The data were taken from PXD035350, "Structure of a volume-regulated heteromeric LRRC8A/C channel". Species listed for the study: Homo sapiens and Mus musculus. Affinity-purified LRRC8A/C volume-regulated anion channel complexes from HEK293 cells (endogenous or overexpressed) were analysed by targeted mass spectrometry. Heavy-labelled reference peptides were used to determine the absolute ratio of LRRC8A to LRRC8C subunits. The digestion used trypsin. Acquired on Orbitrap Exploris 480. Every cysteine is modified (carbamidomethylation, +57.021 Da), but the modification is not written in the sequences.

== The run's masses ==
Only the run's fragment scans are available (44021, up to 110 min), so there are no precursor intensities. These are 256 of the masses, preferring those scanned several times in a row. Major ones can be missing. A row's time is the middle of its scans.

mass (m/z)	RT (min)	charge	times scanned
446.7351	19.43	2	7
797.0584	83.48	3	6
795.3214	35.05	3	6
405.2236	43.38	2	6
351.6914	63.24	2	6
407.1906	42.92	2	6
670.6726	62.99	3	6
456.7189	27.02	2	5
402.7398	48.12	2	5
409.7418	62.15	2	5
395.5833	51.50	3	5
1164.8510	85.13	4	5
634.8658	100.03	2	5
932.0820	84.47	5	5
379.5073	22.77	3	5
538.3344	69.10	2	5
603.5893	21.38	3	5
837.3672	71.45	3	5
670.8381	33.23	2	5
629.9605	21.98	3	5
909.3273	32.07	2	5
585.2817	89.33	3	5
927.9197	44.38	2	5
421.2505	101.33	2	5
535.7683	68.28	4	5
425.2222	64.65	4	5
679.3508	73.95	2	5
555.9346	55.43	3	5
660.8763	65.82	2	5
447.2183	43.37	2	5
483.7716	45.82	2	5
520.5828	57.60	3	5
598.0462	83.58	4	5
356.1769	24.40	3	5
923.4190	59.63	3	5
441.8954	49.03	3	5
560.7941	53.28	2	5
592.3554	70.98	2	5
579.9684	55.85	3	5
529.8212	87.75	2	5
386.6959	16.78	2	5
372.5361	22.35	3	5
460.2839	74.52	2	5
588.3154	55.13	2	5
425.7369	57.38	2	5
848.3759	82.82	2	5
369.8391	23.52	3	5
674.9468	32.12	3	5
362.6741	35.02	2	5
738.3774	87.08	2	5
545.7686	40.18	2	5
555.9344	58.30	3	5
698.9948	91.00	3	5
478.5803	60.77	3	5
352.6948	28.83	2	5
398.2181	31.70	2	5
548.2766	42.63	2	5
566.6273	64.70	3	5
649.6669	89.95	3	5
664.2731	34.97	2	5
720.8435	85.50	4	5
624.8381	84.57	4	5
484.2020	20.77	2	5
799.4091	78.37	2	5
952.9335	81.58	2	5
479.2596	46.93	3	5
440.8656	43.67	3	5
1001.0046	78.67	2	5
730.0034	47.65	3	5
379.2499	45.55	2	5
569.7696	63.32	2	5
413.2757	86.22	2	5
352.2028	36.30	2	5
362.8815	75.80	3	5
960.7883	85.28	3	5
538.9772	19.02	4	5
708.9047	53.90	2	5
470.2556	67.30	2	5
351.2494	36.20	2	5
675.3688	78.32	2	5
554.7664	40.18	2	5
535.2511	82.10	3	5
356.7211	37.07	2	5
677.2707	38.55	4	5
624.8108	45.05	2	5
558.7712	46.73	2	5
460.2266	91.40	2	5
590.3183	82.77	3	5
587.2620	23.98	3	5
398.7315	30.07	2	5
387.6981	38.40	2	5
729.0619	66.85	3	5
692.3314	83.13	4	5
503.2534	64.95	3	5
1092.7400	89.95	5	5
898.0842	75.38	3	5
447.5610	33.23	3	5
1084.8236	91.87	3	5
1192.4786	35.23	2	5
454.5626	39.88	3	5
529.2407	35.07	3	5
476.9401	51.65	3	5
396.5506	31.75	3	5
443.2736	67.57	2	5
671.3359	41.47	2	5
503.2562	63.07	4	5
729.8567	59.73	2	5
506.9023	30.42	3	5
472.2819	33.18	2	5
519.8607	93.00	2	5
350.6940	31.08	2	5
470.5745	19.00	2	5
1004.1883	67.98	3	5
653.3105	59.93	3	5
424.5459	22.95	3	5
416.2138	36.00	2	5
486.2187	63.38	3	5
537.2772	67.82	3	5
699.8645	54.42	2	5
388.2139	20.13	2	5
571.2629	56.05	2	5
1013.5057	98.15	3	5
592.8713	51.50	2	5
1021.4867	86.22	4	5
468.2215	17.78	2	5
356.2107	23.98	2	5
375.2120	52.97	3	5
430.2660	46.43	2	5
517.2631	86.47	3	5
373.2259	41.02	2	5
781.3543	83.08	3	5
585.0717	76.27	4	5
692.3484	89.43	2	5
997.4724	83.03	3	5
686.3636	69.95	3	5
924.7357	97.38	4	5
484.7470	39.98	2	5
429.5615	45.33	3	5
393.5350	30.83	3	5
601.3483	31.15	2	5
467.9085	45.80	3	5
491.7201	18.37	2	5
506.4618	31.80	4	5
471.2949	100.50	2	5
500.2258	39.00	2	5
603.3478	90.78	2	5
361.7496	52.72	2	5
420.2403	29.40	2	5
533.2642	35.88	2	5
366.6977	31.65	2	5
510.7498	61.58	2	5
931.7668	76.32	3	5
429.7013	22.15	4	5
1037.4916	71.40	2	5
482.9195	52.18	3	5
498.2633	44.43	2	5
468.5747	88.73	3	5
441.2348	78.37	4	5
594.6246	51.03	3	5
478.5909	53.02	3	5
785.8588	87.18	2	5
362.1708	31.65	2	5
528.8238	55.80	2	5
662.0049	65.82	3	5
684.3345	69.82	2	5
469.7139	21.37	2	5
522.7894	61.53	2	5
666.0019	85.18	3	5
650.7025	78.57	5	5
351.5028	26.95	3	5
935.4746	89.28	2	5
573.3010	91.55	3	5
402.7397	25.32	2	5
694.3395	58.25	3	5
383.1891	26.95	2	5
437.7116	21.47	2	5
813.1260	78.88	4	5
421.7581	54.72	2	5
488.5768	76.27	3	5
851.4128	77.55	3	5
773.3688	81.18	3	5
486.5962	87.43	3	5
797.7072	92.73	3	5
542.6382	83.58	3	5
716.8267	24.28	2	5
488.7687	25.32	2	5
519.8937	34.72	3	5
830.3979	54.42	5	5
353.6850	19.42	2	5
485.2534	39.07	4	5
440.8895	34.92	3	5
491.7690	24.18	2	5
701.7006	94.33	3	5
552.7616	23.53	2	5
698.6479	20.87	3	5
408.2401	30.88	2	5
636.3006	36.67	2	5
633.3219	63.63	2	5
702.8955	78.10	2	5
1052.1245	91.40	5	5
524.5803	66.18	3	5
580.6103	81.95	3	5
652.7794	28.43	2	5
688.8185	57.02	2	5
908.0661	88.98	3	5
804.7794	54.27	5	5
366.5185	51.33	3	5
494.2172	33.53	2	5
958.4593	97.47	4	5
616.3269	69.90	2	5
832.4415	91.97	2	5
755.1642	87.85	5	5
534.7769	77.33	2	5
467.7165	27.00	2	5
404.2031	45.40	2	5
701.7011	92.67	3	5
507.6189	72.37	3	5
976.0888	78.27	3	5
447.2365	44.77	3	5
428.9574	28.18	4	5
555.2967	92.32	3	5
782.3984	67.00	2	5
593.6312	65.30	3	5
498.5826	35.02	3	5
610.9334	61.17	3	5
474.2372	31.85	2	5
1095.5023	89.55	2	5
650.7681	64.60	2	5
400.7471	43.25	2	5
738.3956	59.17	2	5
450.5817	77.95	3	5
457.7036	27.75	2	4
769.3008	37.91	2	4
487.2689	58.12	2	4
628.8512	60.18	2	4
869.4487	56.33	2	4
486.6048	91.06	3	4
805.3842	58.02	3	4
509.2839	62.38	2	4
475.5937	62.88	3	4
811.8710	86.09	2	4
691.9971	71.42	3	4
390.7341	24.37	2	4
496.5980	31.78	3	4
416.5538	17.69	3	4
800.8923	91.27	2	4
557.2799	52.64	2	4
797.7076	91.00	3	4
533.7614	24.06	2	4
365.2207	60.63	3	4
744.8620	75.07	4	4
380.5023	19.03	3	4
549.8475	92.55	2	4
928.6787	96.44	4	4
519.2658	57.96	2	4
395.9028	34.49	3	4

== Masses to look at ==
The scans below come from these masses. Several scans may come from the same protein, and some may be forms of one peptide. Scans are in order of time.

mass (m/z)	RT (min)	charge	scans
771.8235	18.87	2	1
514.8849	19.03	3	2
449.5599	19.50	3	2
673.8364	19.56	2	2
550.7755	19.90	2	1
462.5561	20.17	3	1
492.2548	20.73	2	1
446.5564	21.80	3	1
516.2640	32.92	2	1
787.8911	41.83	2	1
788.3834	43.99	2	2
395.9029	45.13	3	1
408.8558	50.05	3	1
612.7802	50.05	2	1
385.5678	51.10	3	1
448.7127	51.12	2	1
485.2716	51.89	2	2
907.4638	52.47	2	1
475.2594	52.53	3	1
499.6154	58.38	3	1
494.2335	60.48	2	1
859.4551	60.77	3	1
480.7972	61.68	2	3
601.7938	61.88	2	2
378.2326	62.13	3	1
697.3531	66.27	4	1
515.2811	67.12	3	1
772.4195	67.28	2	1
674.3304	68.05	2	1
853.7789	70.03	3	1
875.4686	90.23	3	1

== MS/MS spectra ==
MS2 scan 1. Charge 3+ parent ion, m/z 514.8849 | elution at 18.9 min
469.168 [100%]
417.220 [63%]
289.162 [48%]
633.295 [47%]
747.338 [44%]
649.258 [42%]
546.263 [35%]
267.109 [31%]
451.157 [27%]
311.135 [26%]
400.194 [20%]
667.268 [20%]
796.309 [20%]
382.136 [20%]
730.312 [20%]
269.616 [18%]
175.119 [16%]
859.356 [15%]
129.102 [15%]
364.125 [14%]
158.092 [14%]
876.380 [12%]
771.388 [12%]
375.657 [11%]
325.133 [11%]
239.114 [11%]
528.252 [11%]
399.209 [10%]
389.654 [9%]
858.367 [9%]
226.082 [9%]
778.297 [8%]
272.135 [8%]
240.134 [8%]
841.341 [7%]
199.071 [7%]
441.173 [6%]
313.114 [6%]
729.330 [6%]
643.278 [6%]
Hits:
#1 HEDSPTENSEQGGR (0.99)
Peak identities: y1 (175.119), y3 (289.162), y4 (417.220), y5 (546.263), y6 (633.295), y7 (747.338), y8 (876.380), b2 (267.109), b3 (382.136), b4 (469.168), b6 (667.268), b7 (796.309), y1-NH3 (158.092), y3-NH3 (272.135), y4-H2O (399.209), y4-NH3 (400.194), y5-H2O (528.252), y7-H2O (729.330), y7-NH3 (730.312), y8-H2O (858.367), y8-NH3 (859.356), b3-H2O (364.125), b4-H2O (451.157), b4-H2O²⁺ (226.082), b6-H2O (649.258), b6-H2O²⁺ (325.133), b7-H2O (778.297), b7-H2O²⁺ (389.654), a2 (239.114), a4 (441.173)

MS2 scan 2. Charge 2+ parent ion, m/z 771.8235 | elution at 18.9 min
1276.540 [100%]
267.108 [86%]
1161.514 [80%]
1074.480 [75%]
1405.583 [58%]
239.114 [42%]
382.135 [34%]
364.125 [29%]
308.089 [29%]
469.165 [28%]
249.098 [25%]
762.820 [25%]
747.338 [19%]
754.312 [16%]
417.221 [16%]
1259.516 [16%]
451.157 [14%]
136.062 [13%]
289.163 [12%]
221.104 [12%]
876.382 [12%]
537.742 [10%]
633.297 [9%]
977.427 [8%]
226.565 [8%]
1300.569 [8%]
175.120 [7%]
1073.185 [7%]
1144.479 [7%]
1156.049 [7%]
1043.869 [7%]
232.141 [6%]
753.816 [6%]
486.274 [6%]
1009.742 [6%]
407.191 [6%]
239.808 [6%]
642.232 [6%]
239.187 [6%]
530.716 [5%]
Same neutral mass as scan 1, at another charge and at about the same time. The peaks in common include that scan's b3, b4, y1, y3, y4, y6, y7 and y8.
Hits:
#1 HEDSPTENSEQGGR (0.99)
Peak identities: y1 (175.120), y2 (232.141), y3 (289.163), y4 (417.221), y6 (633.297), y7 (747.338), y8 (876.382), y9 (977.427), y10 (1074.480), y10²⁺ (537.742), y11 (1161.514), y12 (1276.540), y13 (1405.583), b2 (267.108), b3 (382.135), b4 (469.165), y11-NH3 (1144.479), y12-NH3 (1259.516), b2-H2O (249.098), b3-H2O (364.125), b4-H2O (451.157), a2 (239.114), prec-H2O²⁺ (762.820)

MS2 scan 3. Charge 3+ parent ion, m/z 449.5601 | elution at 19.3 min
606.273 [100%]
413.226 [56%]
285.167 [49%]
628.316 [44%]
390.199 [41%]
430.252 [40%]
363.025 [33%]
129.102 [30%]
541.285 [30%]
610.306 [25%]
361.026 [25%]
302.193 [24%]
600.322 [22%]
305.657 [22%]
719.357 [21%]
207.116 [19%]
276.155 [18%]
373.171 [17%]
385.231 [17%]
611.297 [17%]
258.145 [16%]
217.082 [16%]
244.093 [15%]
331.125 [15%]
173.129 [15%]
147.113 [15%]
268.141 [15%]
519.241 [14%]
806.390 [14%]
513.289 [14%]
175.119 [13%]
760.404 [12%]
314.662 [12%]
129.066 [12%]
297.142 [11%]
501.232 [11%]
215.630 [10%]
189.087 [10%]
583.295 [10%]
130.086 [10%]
Hits:
#1 RQQQSISENEK (0.99)
Peak identities: y1 (147.113), y2 (276.155), y3 (390.199), y4 (519.241), y5 (606.273), y6 (719.357), y7 (806.390), b2 (285.167), b3 (413.226), b3²⁺ (207.116), b4 (541.285), b5 (628.316), b5²⁺ (314.662), y1-H2O (129.102), y1-NH3 (130.086), y2-H2O (258.145), y3-NH3 (373.171), y4-H2O (501.232), b2-NH3 (268.141), b5-H2O (610.306), b5-H2O²⁺ (305.657), a3 (385.231), a4 (513.289), a5 (600.322), int SE-CO (189.087), int SE (217.082), int EN (244.093), int SEN (331.125)

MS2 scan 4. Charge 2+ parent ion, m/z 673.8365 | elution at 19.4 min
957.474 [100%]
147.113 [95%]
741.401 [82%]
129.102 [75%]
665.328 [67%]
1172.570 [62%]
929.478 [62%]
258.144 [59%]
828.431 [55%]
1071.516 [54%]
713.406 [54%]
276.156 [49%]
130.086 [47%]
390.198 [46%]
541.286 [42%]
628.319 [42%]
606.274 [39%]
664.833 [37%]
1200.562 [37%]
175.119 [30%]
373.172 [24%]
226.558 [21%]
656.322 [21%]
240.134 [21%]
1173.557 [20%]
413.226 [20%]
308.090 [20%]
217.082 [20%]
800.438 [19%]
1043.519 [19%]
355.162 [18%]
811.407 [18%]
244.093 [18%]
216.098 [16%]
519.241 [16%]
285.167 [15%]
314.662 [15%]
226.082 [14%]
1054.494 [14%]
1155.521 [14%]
Same neutral mass as scan 3, in a different charge state and at about the same time. Recurring here: that scan's b4, b5, b5²⁺, y1, y2, y3, y4 and y5.
Hits:
#1 RQQQSISENEK (0.99)
Peak identities: y1 (147.113), y2 (276.156), y3 (390.198), y4 (519.241), y5 (606.274), b2 (285.167), b3 (413.226), b4 (541.286), b5 (628.319), b5²⁺ (314.662), b6 (741.401), b7 (828.431), b8 (957.474), b9 (1071.516), b10 (1200.562), y1-H2O (129.102), y1-NH3 (130.086), y2-H2O (258.144), y3-NH3 (373.172), b7-NH3 (811.407), b9-NH3 (1054.494), a6 (713.406), a7 (800.438), a8 (929.478), a9 (1043.519), a10 (1172.570), prec-H2O²⁺ (664.833), prec-NH3²⁺ (665.328), int QS (216.098), int SE (217.082), int EN-H2O (226.082), int EN (244.093)

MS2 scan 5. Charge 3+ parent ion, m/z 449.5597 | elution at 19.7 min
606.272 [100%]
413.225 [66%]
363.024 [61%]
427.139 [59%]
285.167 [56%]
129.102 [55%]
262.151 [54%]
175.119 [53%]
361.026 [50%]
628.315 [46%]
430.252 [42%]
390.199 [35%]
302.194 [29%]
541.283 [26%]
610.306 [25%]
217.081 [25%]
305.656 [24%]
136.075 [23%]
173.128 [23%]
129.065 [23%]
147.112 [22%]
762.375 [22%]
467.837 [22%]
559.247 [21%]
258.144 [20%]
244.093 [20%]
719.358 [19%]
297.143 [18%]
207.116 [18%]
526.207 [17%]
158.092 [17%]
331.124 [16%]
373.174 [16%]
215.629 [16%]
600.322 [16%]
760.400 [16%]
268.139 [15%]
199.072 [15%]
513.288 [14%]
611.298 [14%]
Same neutral mass as scan 4, at another charge and at about the same time. Shared peaks include scan 4's b2, b3, b4, b5, y1, y3 and y5.
Hits:
#1 RQQQSISENEK (0.99)
Peak identities: y1 (147.112), y3 (390.199), y5 (606.272), y6 (719.358), b2 (285.167), b3 (413.225), b3²⁺ (207.116), b4 (541.283), b5 (628.315), y1-H2O (129.102), y2-H2O (258.144), y3-NH3 (373.174), b2-NH3 (268.139), b5-H2O (610.306), b5-H2O²⁺ (305.656), a4 (513.288), a5 (600.322), int SE-H2O (199.072), int SE (217.081), int EN (244.093), int SEN (331.124)

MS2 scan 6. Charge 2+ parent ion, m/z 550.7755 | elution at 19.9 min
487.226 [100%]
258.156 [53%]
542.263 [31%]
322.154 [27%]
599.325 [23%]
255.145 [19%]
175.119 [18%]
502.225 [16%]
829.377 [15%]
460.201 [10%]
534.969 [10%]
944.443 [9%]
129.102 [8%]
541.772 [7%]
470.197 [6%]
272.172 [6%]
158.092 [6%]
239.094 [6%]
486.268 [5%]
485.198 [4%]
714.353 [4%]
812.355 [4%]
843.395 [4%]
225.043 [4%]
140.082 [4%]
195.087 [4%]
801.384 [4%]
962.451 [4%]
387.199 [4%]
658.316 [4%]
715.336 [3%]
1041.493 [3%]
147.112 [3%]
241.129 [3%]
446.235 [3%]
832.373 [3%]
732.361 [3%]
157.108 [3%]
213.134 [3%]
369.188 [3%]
Hits:
#1 RTEN(+0.98)GVGNPR (0.99)
Peak identities: y1 (175.119), y2 (272.172), y6 (599.325), y7 (714.353), y8 (843.395), y9 (944.443), b2 (258.156), b3 (387.199), b4 (502.225), b6 (658.316), b7 (715.336), b8 (829.377), y1-H2O (157.108), y1-NH3 (158.092), y2-NH3 (255.145), b2-NH3 (241.129), b3-H2O (369.188), b4-NH3 (485.198), b8-NH3 (812.355), a8 (801.384), prec-H2O²⁺ (541.772), prec-NH3²⁺ (542.263)

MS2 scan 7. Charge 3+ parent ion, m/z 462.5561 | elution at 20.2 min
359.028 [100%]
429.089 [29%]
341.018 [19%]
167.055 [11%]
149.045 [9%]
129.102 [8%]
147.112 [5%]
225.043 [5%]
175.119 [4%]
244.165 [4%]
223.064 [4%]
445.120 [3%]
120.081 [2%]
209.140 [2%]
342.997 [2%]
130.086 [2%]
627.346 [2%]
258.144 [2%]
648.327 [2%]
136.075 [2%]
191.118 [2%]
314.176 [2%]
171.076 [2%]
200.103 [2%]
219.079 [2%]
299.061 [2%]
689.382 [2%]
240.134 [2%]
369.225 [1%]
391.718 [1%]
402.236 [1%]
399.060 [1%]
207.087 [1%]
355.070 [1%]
Hits:
#1 KENEEEPQSAPK (0.90)
Peak identities: y1 (147.112), y2 (244.165), y4 (402.236), y6 (627.346), y6²⁺ (314.176), b2 (258.144), y1-H2O (129.102), y1-NH3 (130.086), b2-H2O (240.134)

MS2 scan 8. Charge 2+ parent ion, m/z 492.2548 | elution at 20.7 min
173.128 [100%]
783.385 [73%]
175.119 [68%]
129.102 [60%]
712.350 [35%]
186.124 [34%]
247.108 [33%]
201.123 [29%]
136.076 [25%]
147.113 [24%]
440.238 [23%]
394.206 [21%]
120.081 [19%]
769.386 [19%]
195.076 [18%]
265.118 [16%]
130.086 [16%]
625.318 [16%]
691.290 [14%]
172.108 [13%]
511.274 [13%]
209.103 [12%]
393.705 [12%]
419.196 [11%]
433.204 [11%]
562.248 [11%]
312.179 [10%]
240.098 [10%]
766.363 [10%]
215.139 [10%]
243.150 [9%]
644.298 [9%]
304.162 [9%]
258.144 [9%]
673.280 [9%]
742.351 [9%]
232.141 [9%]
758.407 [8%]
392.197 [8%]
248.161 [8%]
Hits:
#1 SIASNAAHGR (0.99)
Peak identities: y1 (175.119), y2 (232.141), y4 (440.238), y5 (511.274), y6 (625.318), y7 (712.350), y8 (783.385), y8²⁺ (392.197), b2 (201.123), y8-NH3 (766.363), a2 (173.128), int AH (209.103)

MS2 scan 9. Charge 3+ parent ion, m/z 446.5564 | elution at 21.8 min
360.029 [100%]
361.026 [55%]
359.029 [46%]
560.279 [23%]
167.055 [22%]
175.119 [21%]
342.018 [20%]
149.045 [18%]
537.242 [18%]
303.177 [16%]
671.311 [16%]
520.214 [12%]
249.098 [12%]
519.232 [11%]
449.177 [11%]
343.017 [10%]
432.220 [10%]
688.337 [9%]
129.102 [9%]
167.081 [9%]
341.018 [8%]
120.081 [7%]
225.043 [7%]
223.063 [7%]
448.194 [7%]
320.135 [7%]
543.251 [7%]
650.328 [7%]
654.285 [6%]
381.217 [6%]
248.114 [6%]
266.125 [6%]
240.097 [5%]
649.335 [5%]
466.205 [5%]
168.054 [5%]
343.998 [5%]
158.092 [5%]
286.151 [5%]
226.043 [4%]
Hits:
#1 QHAEALQQEQR (0.99)
Peak identities: y1 (175.119), y2 (303.177), y3 (432.220), y4 (560.279), y5 (688.337), b2 (266.125), b4 (466.205), b5 (537.242), b6 (650.328), y1-NH3 (158.092), y2-NH3 (286.151), y4-NH3 (543.251), y5-NH3 (671.311), b2-H2O (248.114), b2-NH3 (249.098), b3-NH3 (320.135), b4-H2O (448.194), b4-NH3 (449.177), b5-H2O (519.232), b5-NH3 (520.214)

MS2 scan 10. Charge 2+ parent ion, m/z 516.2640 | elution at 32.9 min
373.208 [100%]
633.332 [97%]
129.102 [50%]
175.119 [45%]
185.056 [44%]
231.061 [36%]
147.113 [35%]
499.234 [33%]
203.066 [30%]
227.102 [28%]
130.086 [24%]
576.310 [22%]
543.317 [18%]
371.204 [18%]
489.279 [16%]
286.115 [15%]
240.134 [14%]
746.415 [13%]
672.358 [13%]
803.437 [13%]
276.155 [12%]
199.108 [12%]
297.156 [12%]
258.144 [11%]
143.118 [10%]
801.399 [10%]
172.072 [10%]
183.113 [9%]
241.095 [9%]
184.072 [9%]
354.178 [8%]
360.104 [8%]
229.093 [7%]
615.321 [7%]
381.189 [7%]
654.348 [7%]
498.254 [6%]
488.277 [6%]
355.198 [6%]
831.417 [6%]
Hits: unassigned

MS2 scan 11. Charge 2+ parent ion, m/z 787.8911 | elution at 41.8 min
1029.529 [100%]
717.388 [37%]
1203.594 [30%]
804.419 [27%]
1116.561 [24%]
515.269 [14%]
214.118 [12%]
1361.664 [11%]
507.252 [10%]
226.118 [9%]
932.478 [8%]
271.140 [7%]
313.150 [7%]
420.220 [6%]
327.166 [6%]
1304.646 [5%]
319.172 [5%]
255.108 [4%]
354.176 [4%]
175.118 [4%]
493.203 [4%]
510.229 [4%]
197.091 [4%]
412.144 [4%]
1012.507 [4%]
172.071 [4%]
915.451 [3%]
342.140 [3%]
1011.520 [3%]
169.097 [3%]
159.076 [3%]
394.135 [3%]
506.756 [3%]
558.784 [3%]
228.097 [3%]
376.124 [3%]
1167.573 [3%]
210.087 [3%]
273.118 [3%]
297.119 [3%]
Hits:
#1 VNGTSSPQSPLSTSGR (0.99)
Peak identities: y1 (175.118), y3 (319.172), y4 (420.220), y5 (507.252), y7 (717.388), y8 (804.419), y9 (932.478), y10 (1029.529), y10²⁺ (515.269), y11 (1116.561), y11²⁺ (558.784), y12 (1203.594), y13 (1304.646), y14 (1361.664), b2 (214.118), b3 (271.140), y9-NH3 (915.451), y10-H2O (1011.520), y10-NH3 (1012.507), y10-NH3²⁺ (506.756), b2-NH3 (197.091), b4-H2O (354.176), int GT (159.076), int NG (172.071), int PQ (226.118), int NGT-H2O (255.108), int NGT (273.118), int SPQ (313.150)

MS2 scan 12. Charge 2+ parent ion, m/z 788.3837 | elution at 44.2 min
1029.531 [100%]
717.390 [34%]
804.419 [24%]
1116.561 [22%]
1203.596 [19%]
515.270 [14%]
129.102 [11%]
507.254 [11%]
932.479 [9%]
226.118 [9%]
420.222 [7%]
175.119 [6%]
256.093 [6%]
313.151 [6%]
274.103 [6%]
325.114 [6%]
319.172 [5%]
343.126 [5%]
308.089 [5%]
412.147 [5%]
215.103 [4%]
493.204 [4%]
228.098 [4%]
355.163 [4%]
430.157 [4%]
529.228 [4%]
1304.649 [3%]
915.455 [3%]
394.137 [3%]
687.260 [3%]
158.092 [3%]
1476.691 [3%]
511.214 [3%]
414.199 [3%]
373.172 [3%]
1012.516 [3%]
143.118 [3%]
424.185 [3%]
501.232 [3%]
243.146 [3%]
Against scan 11, this peptide measures about 0.99 Da heavier. Recurring here: that scan's y7, y8, y9, y10, y10²⁺, y11, y12 and y13. Shifted by that mass: that scan's b2 to 215.103.
Hits:
#1 VN(+0.98)GTSSPQSPLSTSGR (0.99)
Peak identities: y1 (175.119), y3 (319.172), y4 (420.222), y5 (507.254), y7 (717.390), y8 (804.419), y9 (932.479), y10 (1029.531), y10²⁺ (515.270), y11 (1116.561), y12 (1203.596), y13 (1304.649), y15 (1476.691), b2 (215.103), b4 (373.172), y1-NH3 (158.092), y9-NH3 (915.455), b4-H2O (355.163), b6-H2O (529.228), int PQ (226.118), int N(+0.98)GT-H2O (256.093), int N(+0.98)GT (274.103), int SPQ (313.151)

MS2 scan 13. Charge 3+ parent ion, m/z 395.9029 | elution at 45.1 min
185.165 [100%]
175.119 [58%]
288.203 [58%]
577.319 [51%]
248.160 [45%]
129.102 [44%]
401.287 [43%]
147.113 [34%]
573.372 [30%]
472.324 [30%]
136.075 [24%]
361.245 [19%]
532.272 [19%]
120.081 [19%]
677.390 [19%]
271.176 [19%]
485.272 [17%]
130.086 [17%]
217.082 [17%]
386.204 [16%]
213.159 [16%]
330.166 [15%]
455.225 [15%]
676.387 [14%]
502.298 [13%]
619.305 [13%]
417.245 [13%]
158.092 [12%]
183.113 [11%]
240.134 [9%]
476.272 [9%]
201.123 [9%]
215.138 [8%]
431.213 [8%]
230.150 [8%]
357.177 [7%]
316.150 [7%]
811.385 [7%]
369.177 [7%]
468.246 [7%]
Hits:
#1 KQEVQTAILR (0.99)
Peak identities: y1 (175.119), y2 (288.203), y3 (401.287), y4 (472.324), y5 (573.372), b3 (386.204), b4 (485.272), y1-NH3 (158.092), y2-NH3 (271.176), b2-NH3 (240.134), b2-H2O²⁺ (120.081), b3-NH3 (369.177), b4-NH3 (468.246), int QEV (357.177)

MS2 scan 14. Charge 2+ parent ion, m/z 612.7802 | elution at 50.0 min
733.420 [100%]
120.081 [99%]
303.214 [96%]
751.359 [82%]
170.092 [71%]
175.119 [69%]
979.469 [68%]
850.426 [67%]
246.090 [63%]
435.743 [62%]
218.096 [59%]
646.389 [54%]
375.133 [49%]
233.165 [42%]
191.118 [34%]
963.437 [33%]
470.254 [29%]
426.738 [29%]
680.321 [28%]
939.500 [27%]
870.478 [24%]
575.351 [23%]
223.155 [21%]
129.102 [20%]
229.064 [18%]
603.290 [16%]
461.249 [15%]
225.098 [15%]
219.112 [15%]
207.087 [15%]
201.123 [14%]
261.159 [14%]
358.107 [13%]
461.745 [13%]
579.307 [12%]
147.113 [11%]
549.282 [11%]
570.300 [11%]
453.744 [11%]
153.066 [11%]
Hits:
#1 NMEVAMMDKR (0.99)
Peak identities: y1 (175.119), y2 (303.214), y4 (549.282), y5 (680.321), y6 (751.359), y7 (850.426), y8 (979.469), b2 (246.090), b3 (375.133), b2-NH3 (229.064), b3-NH3 (358.107), a2 (218.096)

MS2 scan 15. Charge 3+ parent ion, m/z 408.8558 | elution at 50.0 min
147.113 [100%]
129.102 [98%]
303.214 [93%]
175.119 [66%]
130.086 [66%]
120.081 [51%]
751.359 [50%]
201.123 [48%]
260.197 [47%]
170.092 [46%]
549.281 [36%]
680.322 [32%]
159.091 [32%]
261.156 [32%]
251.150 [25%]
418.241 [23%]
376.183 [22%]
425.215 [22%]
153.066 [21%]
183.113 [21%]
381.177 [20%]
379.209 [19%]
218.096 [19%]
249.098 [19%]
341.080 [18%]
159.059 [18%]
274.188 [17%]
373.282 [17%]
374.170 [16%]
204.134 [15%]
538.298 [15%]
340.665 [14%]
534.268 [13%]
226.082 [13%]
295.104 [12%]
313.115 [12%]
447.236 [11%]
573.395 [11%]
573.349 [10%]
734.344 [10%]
The same neutral mass as scan 14, at another charge and at about the same time. The peaks in common include scan 14's y1, y2, y4, y5 and y6.
Hits:
#1 NMEVAMMDKR (0.99)
Peak identities: y1 (175.119), y2 (303.214), y3 (418.241), y4 (549.281), y5 (680.322), y5²⁺ (340.665), y6 (751.359), y6²⁺ (376.183), a2 (218.096)

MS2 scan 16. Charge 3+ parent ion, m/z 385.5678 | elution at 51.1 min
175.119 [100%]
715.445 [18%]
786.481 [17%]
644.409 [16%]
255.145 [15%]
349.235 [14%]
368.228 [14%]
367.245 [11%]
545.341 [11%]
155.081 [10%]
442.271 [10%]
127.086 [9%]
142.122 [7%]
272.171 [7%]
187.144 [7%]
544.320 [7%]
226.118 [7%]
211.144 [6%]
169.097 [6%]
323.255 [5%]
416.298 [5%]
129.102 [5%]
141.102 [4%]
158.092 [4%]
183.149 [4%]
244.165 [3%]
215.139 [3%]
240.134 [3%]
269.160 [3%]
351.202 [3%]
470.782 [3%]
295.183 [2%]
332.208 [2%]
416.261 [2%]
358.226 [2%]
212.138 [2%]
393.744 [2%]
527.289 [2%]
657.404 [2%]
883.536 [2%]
Hits:
#1 LTGPAAVELKR (0.99)
Peak identities: y1 (175.119), y3 (416.298), y4 (545.341), y5 (644.409), y6 (715.445), y6²⁺ (358.226), y7 (786.481), y7²⁺ (393.744), y8 (883.536), y8²⁺ (442.271), y8³⁺ (295.183), y9²⁺ (470.782), b2 (215.139), y1-NH3 (158.092), b4-H2O (351.202), a2 (187.144), a3 (244.165), int GP-CO (127.086), int PA-CO (141.102), int GP (155.081), int PA (169.097), int GPA (226.118), int PAA (240.134)

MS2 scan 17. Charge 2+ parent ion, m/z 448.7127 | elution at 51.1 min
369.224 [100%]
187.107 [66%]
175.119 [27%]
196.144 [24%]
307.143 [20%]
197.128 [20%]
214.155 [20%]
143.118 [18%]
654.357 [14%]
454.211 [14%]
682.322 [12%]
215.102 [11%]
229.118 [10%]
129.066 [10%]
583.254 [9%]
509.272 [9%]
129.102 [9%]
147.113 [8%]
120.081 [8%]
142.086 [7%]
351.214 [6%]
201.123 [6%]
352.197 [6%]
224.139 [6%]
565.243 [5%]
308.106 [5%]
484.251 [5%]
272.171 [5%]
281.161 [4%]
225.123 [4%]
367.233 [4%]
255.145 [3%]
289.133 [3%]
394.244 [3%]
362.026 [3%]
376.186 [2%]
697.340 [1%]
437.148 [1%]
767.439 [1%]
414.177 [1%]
Hits:
#1 DVVEFCK (0.99)
Peak identities: y1 (147.113), y2 (307.143), y3 (454.211), y4 (583.254), y5 (682.322), b2 (215.102), y1-H2O (129.102), y2-H2O (289.133), y4-H2O (565.243), a2 (187.107), int VEF (376.186), int EFC (437.148), imm F (120.081)

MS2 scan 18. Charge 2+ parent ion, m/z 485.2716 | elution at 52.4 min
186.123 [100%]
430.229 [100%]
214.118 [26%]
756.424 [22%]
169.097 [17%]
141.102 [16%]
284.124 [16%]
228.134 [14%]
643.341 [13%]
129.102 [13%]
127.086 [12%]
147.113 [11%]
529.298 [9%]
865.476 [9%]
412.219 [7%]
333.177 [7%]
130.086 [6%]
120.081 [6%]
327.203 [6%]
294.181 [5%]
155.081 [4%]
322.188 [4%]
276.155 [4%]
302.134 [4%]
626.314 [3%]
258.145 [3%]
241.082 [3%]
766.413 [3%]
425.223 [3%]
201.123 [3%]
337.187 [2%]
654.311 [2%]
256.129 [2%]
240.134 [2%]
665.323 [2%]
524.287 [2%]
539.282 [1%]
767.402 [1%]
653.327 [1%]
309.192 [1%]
Hits:
#1 NVINVPGEK (0.99)
Peak identities: y1 (147.113), y2 (276.155), y3 (333.177), y4 (430.229), y5 (529.298), y6 (643.341), y7 (756.424), b2 (214.118), b3 (327.203), y1-H2O (129.102), y1-NH3 (130.086), y2-H2O (258.145), y4-H2O (412.219), y6-NH3 (626.314), b3-H2O (309.192), a2 (186.123), int PG-CO (127.086), int PG (155.081), int IN (228.134), int PGE (284.124)

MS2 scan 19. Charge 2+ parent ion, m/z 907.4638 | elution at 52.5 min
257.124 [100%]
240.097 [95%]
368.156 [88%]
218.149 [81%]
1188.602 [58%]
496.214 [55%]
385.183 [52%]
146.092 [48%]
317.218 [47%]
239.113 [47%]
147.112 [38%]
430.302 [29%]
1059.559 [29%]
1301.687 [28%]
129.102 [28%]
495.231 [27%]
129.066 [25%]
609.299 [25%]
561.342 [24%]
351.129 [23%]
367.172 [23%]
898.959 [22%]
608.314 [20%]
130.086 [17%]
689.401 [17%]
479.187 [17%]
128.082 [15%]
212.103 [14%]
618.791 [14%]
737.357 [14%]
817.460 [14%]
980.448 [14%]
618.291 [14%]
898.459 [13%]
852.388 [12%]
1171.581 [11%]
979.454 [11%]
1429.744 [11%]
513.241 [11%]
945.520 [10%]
Hits:
#1 QQQQIENQQQMLVAK (0.99)
Peak identities: y1 (147.112), y2 (218.149), y3 (317.218), y4 (430.302), y5 (561.342), y6 (689.401), y7 (817.460), y8 (945.520), y9 (1059.559), y10 (1188.602), y11 (1301.687), y12 (1429.744), b2 (257.124), b3 (385.183), b4 (513.241), y1-H2O (129.102), y1-NH3 (130.086), y10-NH3 (1171.581), b2-H2O (239.113), b2-NH3 (240.097), b3-H2O (367.172), b3-NH3 (368.156), b4-H2O (495.231), b4-NH3 (496.214), b5-H2O (608.314), b5-NH3 (609.299), b6-H2O (737.357), b7-NH3 (852.388), b8-H2O (979.454), b8-NH3 (980.448), prec-H2O²⁺ (898.459), prec-NH3²⁺ (898.959)

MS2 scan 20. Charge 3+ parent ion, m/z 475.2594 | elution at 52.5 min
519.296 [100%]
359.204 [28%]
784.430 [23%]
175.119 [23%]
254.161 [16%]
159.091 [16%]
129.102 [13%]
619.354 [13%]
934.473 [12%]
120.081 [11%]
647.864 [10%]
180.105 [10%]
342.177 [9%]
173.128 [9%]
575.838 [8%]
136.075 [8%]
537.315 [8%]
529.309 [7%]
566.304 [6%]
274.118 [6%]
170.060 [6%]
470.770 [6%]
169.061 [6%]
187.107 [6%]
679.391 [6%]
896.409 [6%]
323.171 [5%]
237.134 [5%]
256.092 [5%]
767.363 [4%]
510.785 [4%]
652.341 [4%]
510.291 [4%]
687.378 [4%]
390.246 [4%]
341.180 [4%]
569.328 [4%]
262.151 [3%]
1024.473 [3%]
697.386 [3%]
Hits:
#1 EGSLPRPSAGLPSR (0.99)
Peak identities: y1 (175.119), y2 (262.151), y3 (359.204), y3²⁺ (180.105), y5 (529.309), y7 (687.378), y8 (784.430), y9²⁺ (470.770), y10²⁺ (519.296), y11²⁺ (575.838), y12²⁺ (619.354), y13²⁺ (647.864), y3-NH3 (342.177), y10-H2O²⁺ (510.291), y10-NH3²⁺ (510.785), b2-H2O (169.061), b3-H2O (256.092), b10-H2O (934.473), int PR (254.161), int PRPSAG (566.304)

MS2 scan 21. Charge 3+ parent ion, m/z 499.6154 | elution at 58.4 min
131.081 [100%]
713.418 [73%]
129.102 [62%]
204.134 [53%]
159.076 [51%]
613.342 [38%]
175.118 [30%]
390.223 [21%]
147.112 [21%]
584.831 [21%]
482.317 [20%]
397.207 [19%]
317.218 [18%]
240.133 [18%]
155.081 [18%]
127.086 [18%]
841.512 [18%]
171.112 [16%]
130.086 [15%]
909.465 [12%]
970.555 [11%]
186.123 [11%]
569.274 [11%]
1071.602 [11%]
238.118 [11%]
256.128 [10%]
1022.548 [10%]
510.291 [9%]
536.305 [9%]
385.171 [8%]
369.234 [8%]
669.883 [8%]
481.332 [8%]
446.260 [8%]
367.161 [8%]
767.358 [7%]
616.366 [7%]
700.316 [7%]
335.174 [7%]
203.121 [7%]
Hits:
#1 SALGPTEKPGIEIGK (0.99)
Peak identities: y1 (147.112), y2 (204.134), y3 (317.218), y4 (446.260), y6 (616.366), y7 (713.418), y8 (841.512), y9 (970.555), y10 (1071.602), y10²⁺ (536.305), y11²⁺ (584.831), y12²⁺ (613.342), y13²⁺ (669.883), b2 (159.076), y1-H2O (129.102), y1-NH3 (130.086), y2-H2O (186.123), a2 (131.081), int GP-CO (127.086), int GP (155.081), int LG (171.112), int GPT-H2O (238.118), int GPT (256.128), int GPTE (385.171), int PGIE (397.207), int PGIEI (510.291)

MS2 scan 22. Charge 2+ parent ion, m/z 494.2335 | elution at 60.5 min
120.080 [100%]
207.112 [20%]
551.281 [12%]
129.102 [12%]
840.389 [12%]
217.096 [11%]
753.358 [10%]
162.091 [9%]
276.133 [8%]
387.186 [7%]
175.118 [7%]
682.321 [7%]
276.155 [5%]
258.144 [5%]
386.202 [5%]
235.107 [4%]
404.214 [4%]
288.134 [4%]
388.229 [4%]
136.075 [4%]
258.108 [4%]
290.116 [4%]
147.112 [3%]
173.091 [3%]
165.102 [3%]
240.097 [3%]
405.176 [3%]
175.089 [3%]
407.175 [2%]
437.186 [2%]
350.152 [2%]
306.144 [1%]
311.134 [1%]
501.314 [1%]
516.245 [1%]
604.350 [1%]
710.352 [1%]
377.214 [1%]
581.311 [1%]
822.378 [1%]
Hits:
#1 FSAMFQEK (0.99)
Peak identities: y1 (147.112), y2 (276.155), y3 (404.214), y4 (551.281), y5 (682.321), y6 (753.358), y7 (840.389), b2 (235.107), b3 (306.144), b4 (437.186), y1-H2O (129.102), y2-H2O (258.144), y3-H2O (386.202), y3-NH3 (387.186), y7-H2O (822.378), b2-H2O (217.096), b3-H2O (288.134), a2 (207.112), int QE-H2O (240.097), int QE (258.108), int FQ (276.133), int SAM (290.116), int AMF (350.152), int FQE (405.176), int MFQ (407.175), imm F (120.080)

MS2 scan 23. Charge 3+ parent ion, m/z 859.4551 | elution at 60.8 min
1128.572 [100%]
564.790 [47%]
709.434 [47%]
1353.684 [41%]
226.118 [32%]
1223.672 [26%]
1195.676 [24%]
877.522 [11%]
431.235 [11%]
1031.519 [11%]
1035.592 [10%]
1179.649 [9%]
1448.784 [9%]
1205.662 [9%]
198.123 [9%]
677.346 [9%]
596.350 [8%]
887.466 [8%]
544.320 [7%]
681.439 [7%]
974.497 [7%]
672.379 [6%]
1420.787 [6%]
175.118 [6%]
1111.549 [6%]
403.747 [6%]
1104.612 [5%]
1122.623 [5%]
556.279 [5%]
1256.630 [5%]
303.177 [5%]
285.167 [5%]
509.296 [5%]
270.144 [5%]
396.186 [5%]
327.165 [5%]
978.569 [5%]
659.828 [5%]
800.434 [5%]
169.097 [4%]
Hits:
#1 QRPTLLPATGSTPQPGSSQQIQQR (0.98)
Peak identities: y1 (175.118), y2 (303.177), y3 (431.235), y4 (544.320), y5 (672.379), y6 (800.434), y7 (887.466), y8 (974.497), y9 (1031.519), y10 (1128.572), y10²⁺ (564.790), y11 (1256.630), y12 (1353.684), y12²⁺ (677.346), b2 (285.167), b5 (596.350), b6 (709.434), b7²⁺ (403.747), b8 (877.522), b9 (978.569), b10 (1035.592), b11 (1122.623), b12 (1223.672), b14 (1448.784), y10-NH3 (1111.549), y10-NH3²⁺ (556.279), b10-H2O²⁺ (509.296), b11-H2O (1104.612), b12-H2O (1205.662), a6 (681.439), a12 (1195.676), a14 (1420.787), int PA (169.097), int PQ-CO (198.123), int PQ (226.118), int PAT (270.144), int TPQ (327.165)

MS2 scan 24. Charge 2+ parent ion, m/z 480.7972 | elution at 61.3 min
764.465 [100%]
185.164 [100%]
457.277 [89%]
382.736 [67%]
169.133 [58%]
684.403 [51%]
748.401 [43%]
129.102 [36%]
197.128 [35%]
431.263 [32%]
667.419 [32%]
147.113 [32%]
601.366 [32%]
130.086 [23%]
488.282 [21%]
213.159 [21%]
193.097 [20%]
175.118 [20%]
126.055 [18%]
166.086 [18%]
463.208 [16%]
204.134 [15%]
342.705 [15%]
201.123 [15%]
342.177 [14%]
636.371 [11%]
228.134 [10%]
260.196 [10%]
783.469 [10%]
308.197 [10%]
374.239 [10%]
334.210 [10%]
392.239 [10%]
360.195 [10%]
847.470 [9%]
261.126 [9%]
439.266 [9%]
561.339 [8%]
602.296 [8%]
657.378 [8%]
Hits:
#1 VPPPIPGVGK (0.99)
Peak identities: y1 (147.113), y2 (204.134), y5 (457.277), y7 (667.419), y7²⁺ (334.210), y8 (764.465), y8²⁺ (382.736), y9²⁺ (431.263), b2 (197.128), b6 (601.366), y1-H2O (129.102), y1-NH3 (130.086), a2 (169.133), int PPI (308.197), int PPIPGV (561.339)
Probably mixed in: LVM(+15.99)LNNLK (2+, m/z 480.78): b2 (213.159), y2 (260.196), b3 (360.195), y3 (374.239), y4 (488.282), y6 (748.401), y7 (847.470)

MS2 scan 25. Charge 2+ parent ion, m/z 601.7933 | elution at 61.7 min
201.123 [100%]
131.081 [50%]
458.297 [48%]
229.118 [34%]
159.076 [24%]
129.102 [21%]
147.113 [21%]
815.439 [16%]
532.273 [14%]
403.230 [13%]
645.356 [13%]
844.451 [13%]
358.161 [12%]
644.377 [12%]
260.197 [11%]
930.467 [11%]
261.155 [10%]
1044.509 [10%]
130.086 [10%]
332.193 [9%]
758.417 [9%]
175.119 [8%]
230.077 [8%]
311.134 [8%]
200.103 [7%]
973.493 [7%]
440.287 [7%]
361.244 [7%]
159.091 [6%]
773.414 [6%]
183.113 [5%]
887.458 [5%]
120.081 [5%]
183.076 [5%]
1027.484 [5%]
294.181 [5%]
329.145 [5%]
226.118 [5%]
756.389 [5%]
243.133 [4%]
Hits:
#1 SANDGNWPTLK (0.99)
Peak identities: y1 (147.113), y2 (260.197), y3 (361.244), y4 (458.297), y5 (644.377), y6 (758.417), y7 (815.439), y8 (930.467), y9 (1044.509), b2 (159.076), y1-H2O (129.102), y1-NH3 (130.086), y4-H2O (440.287), y9-NH3 (1027.484), a2 (131.081), int ND (230.077), imm W (159.091)

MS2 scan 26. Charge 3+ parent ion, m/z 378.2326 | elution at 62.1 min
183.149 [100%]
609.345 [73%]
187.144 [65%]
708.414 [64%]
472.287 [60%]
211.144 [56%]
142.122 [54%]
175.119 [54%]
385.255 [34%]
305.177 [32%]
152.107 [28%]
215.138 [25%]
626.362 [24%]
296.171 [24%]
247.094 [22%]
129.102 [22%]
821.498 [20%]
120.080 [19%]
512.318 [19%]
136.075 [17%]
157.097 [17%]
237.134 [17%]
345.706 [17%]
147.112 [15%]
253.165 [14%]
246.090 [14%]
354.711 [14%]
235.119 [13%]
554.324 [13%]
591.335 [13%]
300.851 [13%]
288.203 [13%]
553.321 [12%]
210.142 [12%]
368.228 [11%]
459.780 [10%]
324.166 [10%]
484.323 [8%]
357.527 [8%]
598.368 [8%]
Hits:
#1 LTPIVHSPLR (0.99)
Peak identities: y1 (175.119), y2 (288.203), y3 (385.255), y4 (472.287), y5 (609.345), y5²⁺ (305.177), y6 (708.414), y6²⁺ (354.711), y7 (821.498), y8²⁺ (459.780), b2 (215.138), y3-NH3 (368.228), y5-H2O (591.335), y5-H2O²⁺ (296.171), y6-H2O²⁺ (345.706), a2 (187.144), int PI-CO (183.149), int PI (211.144), int VH (237.134), int VHS (324.166)

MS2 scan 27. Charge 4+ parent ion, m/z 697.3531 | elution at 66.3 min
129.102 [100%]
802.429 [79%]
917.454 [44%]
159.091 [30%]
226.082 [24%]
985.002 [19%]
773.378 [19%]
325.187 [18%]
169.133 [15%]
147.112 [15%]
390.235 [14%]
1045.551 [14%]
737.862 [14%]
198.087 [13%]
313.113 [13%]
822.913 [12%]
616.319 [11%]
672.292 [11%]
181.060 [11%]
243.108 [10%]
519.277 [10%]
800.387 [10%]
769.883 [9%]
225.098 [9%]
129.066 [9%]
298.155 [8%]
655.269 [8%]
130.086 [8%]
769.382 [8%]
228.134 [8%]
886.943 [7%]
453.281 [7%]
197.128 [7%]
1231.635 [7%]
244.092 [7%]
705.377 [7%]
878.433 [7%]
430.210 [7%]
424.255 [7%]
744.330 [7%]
Hits:
#1 QNSSSSVKPVQVAGADWKDPSVEGSVK (0.99)
Peak identities: y1 (147.112), y4 (390.235), y5 (519.277), y7 (705.377), y8 (802.429), y9 (917.454), y10 (1045.551), y11 (1231.635), y11²⁺ (616.319), y14²⁺ (737.862), y15²⁺ (773.378), y16²⁺ (822.913), y17²⁺ (886.943), y19²⁺ (985.002), b2 (243.108), y1-H2O (129.102), y1-NH3 (130.086), y17-NH3²⁺ (878.433), b2-H2O (225.098), b2-NH3 (226.082), b3-NH3 (313.113), b7-H2O (672.292), b8-H2O (800.387), b16-H2O²⁺ (769.382), int AG (129.066), int PV-CO (169.133), int PV (197.128), int VQ (228.134), int GAD (244.092), int PVQ (325.187), int PVQV (424.255), int DWK (430.210), int KPVQ (453.281), imm W (159.091), b16-H2O²⁺ iso1 (769.883)

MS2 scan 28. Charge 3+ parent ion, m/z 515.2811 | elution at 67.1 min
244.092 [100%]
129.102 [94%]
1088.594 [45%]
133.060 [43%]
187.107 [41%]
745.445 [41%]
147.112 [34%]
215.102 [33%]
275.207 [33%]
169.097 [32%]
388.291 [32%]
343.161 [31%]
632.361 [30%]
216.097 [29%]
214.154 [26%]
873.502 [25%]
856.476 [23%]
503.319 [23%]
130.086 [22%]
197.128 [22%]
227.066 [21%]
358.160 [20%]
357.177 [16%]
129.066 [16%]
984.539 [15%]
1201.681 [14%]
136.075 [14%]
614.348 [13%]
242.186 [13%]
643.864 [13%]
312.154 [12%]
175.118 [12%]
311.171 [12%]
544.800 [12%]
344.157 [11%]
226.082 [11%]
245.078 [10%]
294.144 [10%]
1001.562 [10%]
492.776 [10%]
Hits:
#1 VDQLSQQLEDLKK (0.99)
Peak identities: y1 (147.112), y2 (275.207), y3 (388.291), y4 (503.319), y5 (632.361), y6 (745.445), y7 (873.502), y8 (1001.562), y9 (1088.594), y9²⁺ (544.800), y10 (1201.681), b2 (215.102), b3 (343.161), y1-H2O (129.102), y1-NH3 (130.086), y5-H2O (614.348), y7-NH3 (856.476), y8-NH3 (984.539), y8-NH3²⁺ (492.776), a2 (187.107), int SQ (216.097), int ED-H2O (227.066), int LK (242.186), int DQ (244.092), int ED (245.078), int SQQ (344.157), int DQL (357.177), int LED (358.160)

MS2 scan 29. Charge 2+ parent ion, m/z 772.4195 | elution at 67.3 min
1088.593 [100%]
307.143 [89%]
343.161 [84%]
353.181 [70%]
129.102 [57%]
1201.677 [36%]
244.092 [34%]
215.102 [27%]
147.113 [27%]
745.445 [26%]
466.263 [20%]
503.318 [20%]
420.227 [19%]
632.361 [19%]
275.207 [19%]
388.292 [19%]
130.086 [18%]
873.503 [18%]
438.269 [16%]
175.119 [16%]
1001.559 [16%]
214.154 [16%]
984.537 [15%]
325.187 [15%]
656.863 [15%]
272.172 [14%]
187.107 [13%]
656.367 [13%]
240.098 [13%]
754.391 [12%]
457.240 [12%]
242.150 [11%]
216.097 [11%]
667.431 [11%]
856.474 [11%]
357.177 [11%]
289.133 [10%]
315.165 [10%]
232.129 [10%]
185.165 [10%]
Same neutral mass as scan 28, in a different charge state and at about the same time. Shared peaks include that scan's y3, y4, y5, y6, y7, y8, y9 and y10.
Hits:
#1 VDQLSQQLEDLKK (0.99)
Peak identities: y1 (147.113), y2 (275.207), y3 (388.292), y4 (503.318), y5 (632.361), y6 (745.445), y7 (873.503), y8 (1001.559), y9 (1088.593), y10 (1201.677), b2 (215.102), b3 (343.161), y1-H2O (129.102), y1-NH3 (130.086), y7-NH3 (856.474), y8-NH3 (984.537), y11-H2O²⁺ (656.367), y11-NH3²⁺ (656.863), a2 (187.107), a3 (315.165), int QL-CO (214.154), int SQ (216.097), int QL (242.150), int DQ (244.092), int DQL (357.177), int QLSQ (457.240)

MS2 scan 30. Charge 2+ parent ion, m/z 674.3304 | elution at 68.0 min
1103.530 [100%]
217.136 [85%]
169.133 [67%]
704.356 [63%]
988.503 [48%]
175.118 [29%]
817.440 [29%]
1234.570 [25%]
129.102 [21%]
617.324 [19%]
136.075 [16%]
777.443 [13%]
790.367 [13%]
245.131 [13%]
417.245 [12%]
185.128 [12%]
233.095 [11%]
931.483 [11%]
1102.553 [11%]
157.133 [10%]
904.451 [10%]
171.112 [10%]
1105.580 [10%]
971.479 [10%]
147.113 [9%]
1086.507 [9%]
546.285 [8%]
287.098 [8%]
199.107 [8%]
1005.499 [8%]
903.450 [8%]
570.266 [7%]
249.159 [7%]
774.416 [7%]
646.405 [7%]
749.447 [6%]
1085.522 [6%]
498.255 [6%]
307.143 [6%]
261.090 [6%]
Hits:
#1 IMN(+0.98)GNLSAEIER (0.99)
Peak identities: y1 (175.118), y3 (417.245), y4 (546.285), y5 (617.324), y6 (704.356), y7 (817.440), y8 (931.483), y9 (988.503), y10 (1103.530), y11 (1234.570), b2 (245.131), y9-NH3 (971.479), y10-H2O (1085.522), y10-NH3 (1086.507), a2 (217.136), int N(+0.98)GN (287.098)

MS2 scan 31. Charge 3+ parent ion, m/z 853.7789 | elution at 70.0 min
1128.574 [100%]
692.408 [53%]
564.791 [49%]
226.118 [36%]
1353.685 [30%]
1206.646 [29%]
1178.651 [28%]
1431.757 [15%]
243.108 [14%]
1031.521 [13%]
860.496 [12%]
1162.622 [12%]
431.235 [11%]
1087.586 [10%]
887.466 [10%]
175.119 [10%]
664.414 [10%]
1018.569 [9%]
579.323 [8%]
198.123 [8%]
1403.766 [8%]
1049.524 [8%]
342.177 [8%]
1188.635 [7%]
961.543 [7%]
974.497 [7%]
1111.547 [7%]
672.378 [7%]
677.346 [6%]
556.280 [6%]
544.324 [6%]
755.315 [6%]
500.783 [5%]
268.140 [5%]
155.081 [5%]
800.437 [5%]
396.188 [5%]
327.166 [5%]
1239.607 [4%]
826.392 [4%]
Against scan 23, the neutral mass is about 17.03 Da lighter. The peaks in common include scan 23's y6, y7, y8, y9, y10, y10²⁺, y12 and y12²⁺. Shifted by that mass: scan 23's b2 to 268.140, b5 to 579.323, b6 to 692.408, b8 to 860.496, b9 to 961.543.
Hits:
#1 (-17.03)-QRPTLLPATGSTPQPGSSQQIQQR (0.99)
Peak identities: y1 (175.119), y3 (431.235), y4 (544.324), y5 (672.378), y6 (800.437), y7 (887.466), y8 (974.497), y9 (1031.521), y10 (1128.574), y10²⁺ (564.791), y12 (1353.685), y12²⁺ (677.346), b2 (268.140), b5 (579.323), b6 (692.408), b8 (860.496), b9 (961.543), b10 (1018.569), b12 (1206.646), b14 (1431.757), y10-NH3 (1111.547), y10-NH3²⁺ (556.280), y11-NH3 (1239.607), b10-H2O²⁺ (500.783), b11-H2O (1087.586), b12-H2O (1188.635), a6 (664.414), a12 (1178.651), a14 (1403.766), int PG (155.081), int PQ-CO (198.123), int PQ (226.118), int TPQ (327.166)

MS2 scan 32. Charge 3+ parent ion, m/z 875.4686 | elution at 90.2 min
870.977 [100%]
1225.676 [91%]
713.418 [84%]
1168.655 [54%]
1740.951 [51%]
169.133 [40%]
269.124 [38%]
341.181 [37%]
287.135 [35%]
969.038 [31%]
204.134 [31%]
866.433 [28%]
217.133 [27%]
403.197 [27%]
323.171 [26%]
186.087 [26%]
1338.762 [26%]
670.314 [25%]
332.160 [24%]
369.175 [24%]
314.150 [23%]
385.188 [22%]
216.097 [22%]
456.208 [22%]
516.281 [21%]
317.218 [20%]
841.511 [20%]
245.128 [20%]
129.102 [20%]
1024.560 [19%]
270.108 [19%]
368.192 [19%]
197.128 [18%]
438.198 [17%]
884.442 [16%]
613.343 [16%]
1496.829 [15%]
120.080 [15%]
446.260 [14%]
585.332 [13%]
Against scan 21, this peptide measures about 1127.56 Da heavier. The peaks in common include scan 21's y2, y3, y4, y7, y8 and y12²⁺.
Hits:
#1 QGTVSSQPVPFSALGPTEKPGIEIGK (0.99)
Peak identities: y2 (204.134), y3 (317.218), y4 (446.260), y7 (713.418), y8 (841.511), y11 (1168.655), y12 (1225.676), y12²⁺ (613.343), y13 (1338.762), y15 (1496.829), y17 (1740.951), y17²⁺ (870.977), y19²⁺ (969.038), b2 (186.087), b3 (287.135), b9 (884.442), y1-H2O (129.102), y20-NH3²⁺ (1024.560), b3-H2O (269.124), b3-NH3 (270.108), b4-H2O (368.192), b4-NH3 (369.175), b5-NH3 (456.208), b7-H2O (670.314), b9-H2O (866.433), int PV-CO (169.133), int PV (197.128), int SQ (216.097), int PF-CO (217.133), int PF (245.128), int PFS-H2O (314.150), int PFS (332.160), int PFSA (403.197), int PFSAL (516.281), imm F (120.080)

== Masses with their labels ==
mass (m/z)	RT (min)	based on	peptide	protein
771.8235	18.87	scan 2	HEDSPTENSEQGGR	PPP1R13B
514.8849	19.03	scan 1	HEDSPTENSEQGGR	PPP1R13B
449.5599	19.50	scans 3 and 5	RQQQSISENEK	PPP1R13B
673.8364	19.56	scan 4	RQQQSISENEK	PPP1R13B
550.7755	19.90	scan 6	RTEN(+0.98)GVGNPR	PPP1R13B
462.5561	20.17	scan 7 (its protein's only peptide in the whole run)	KENEEEPQSAPK	TCEAL1 (rests on one peptide)
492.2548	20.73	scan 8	SIASNAAHGR	PPP1R13B
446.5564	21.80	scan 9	QHAEALQQEQR	TRAF3IP1
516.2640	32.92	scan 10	unlabelled	-
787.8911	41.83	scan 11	VNGTSSPQSPLSTSGR	PPP1R13B
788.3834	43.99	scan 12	VN(+0.98)GTSSPQSPLSTSGR	PPP1R13B
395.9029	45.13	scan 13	KQEVQTAILR	PPP1R13B
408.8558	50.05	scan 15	NMEVAMMDKR	PPP1R13B
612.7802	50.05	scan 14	NMEVAMMDKR	PPP1R13B
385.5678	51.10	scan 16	LTGPAAVELKR	PPP1R13B
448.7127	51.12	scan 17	DVVEFCK	PPP1R13B
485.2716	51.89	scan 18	NVINVPGEK	PPP1R13B
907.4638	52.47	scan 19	QQQQIENQQQMLVAK	PPP1R13B
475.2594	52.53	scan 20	EGSLPRPSAGLPSR	PPP1R13B
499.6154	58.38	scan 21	SALGPTEKPGIEIGK	PPP1R13B
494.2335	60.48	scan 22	FSAMFQEK	PPP1R13B
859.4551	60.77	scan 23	QRPTLLPATGSTPQPGSSQQIQQR	PPP1R13B
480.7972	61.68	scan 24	VPPPIPGVGK	PPP1R13B
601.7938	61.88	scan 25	SANDGNWPTLK	PPP1R13B
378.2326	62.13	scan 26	LTPIVHSPLR	PPP1R13B
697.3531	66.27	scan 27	QNSSSSVKPVQVAGADWKDPSVEGSVK	PPP1R13B
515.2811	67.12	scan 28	VDQLSQQLEDLKK	PPP1R13B
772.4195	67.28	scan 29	VDQLSQQLEDLKK	PPP1R13B
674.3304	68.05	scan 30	IMN(+0.98)GNLSAEIER	PPP1R13B
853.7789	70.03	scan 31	(-17.03)-QRPTLLPATGSTPQPGSSQQIQQR	PPP1R13B
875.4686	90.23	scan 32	QGTVSSQPVPFSALGPTEKPGIEIGK	PPP1R13B

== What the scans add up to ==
- Scans 1, 2, 3, 4, 5, 6, 8, 11, 12, 13, 14, 15, 16, 17, 18, 19, 20, 21, 22, 23, 24, 25, 26, 27, 28, 29, 30, 31 and 32: 22 peptides of Apoptosis-stimulating of p53 protein 1 (PPP1R13B, Q96KQ4). These scans cover residues 30-36, 82-95, 105-123, 138-152, 165-175, 205-247, 260-270, 300-309, 327-342, 371-380, 383-456, 484-521 and 675-684 of its 1090 residues.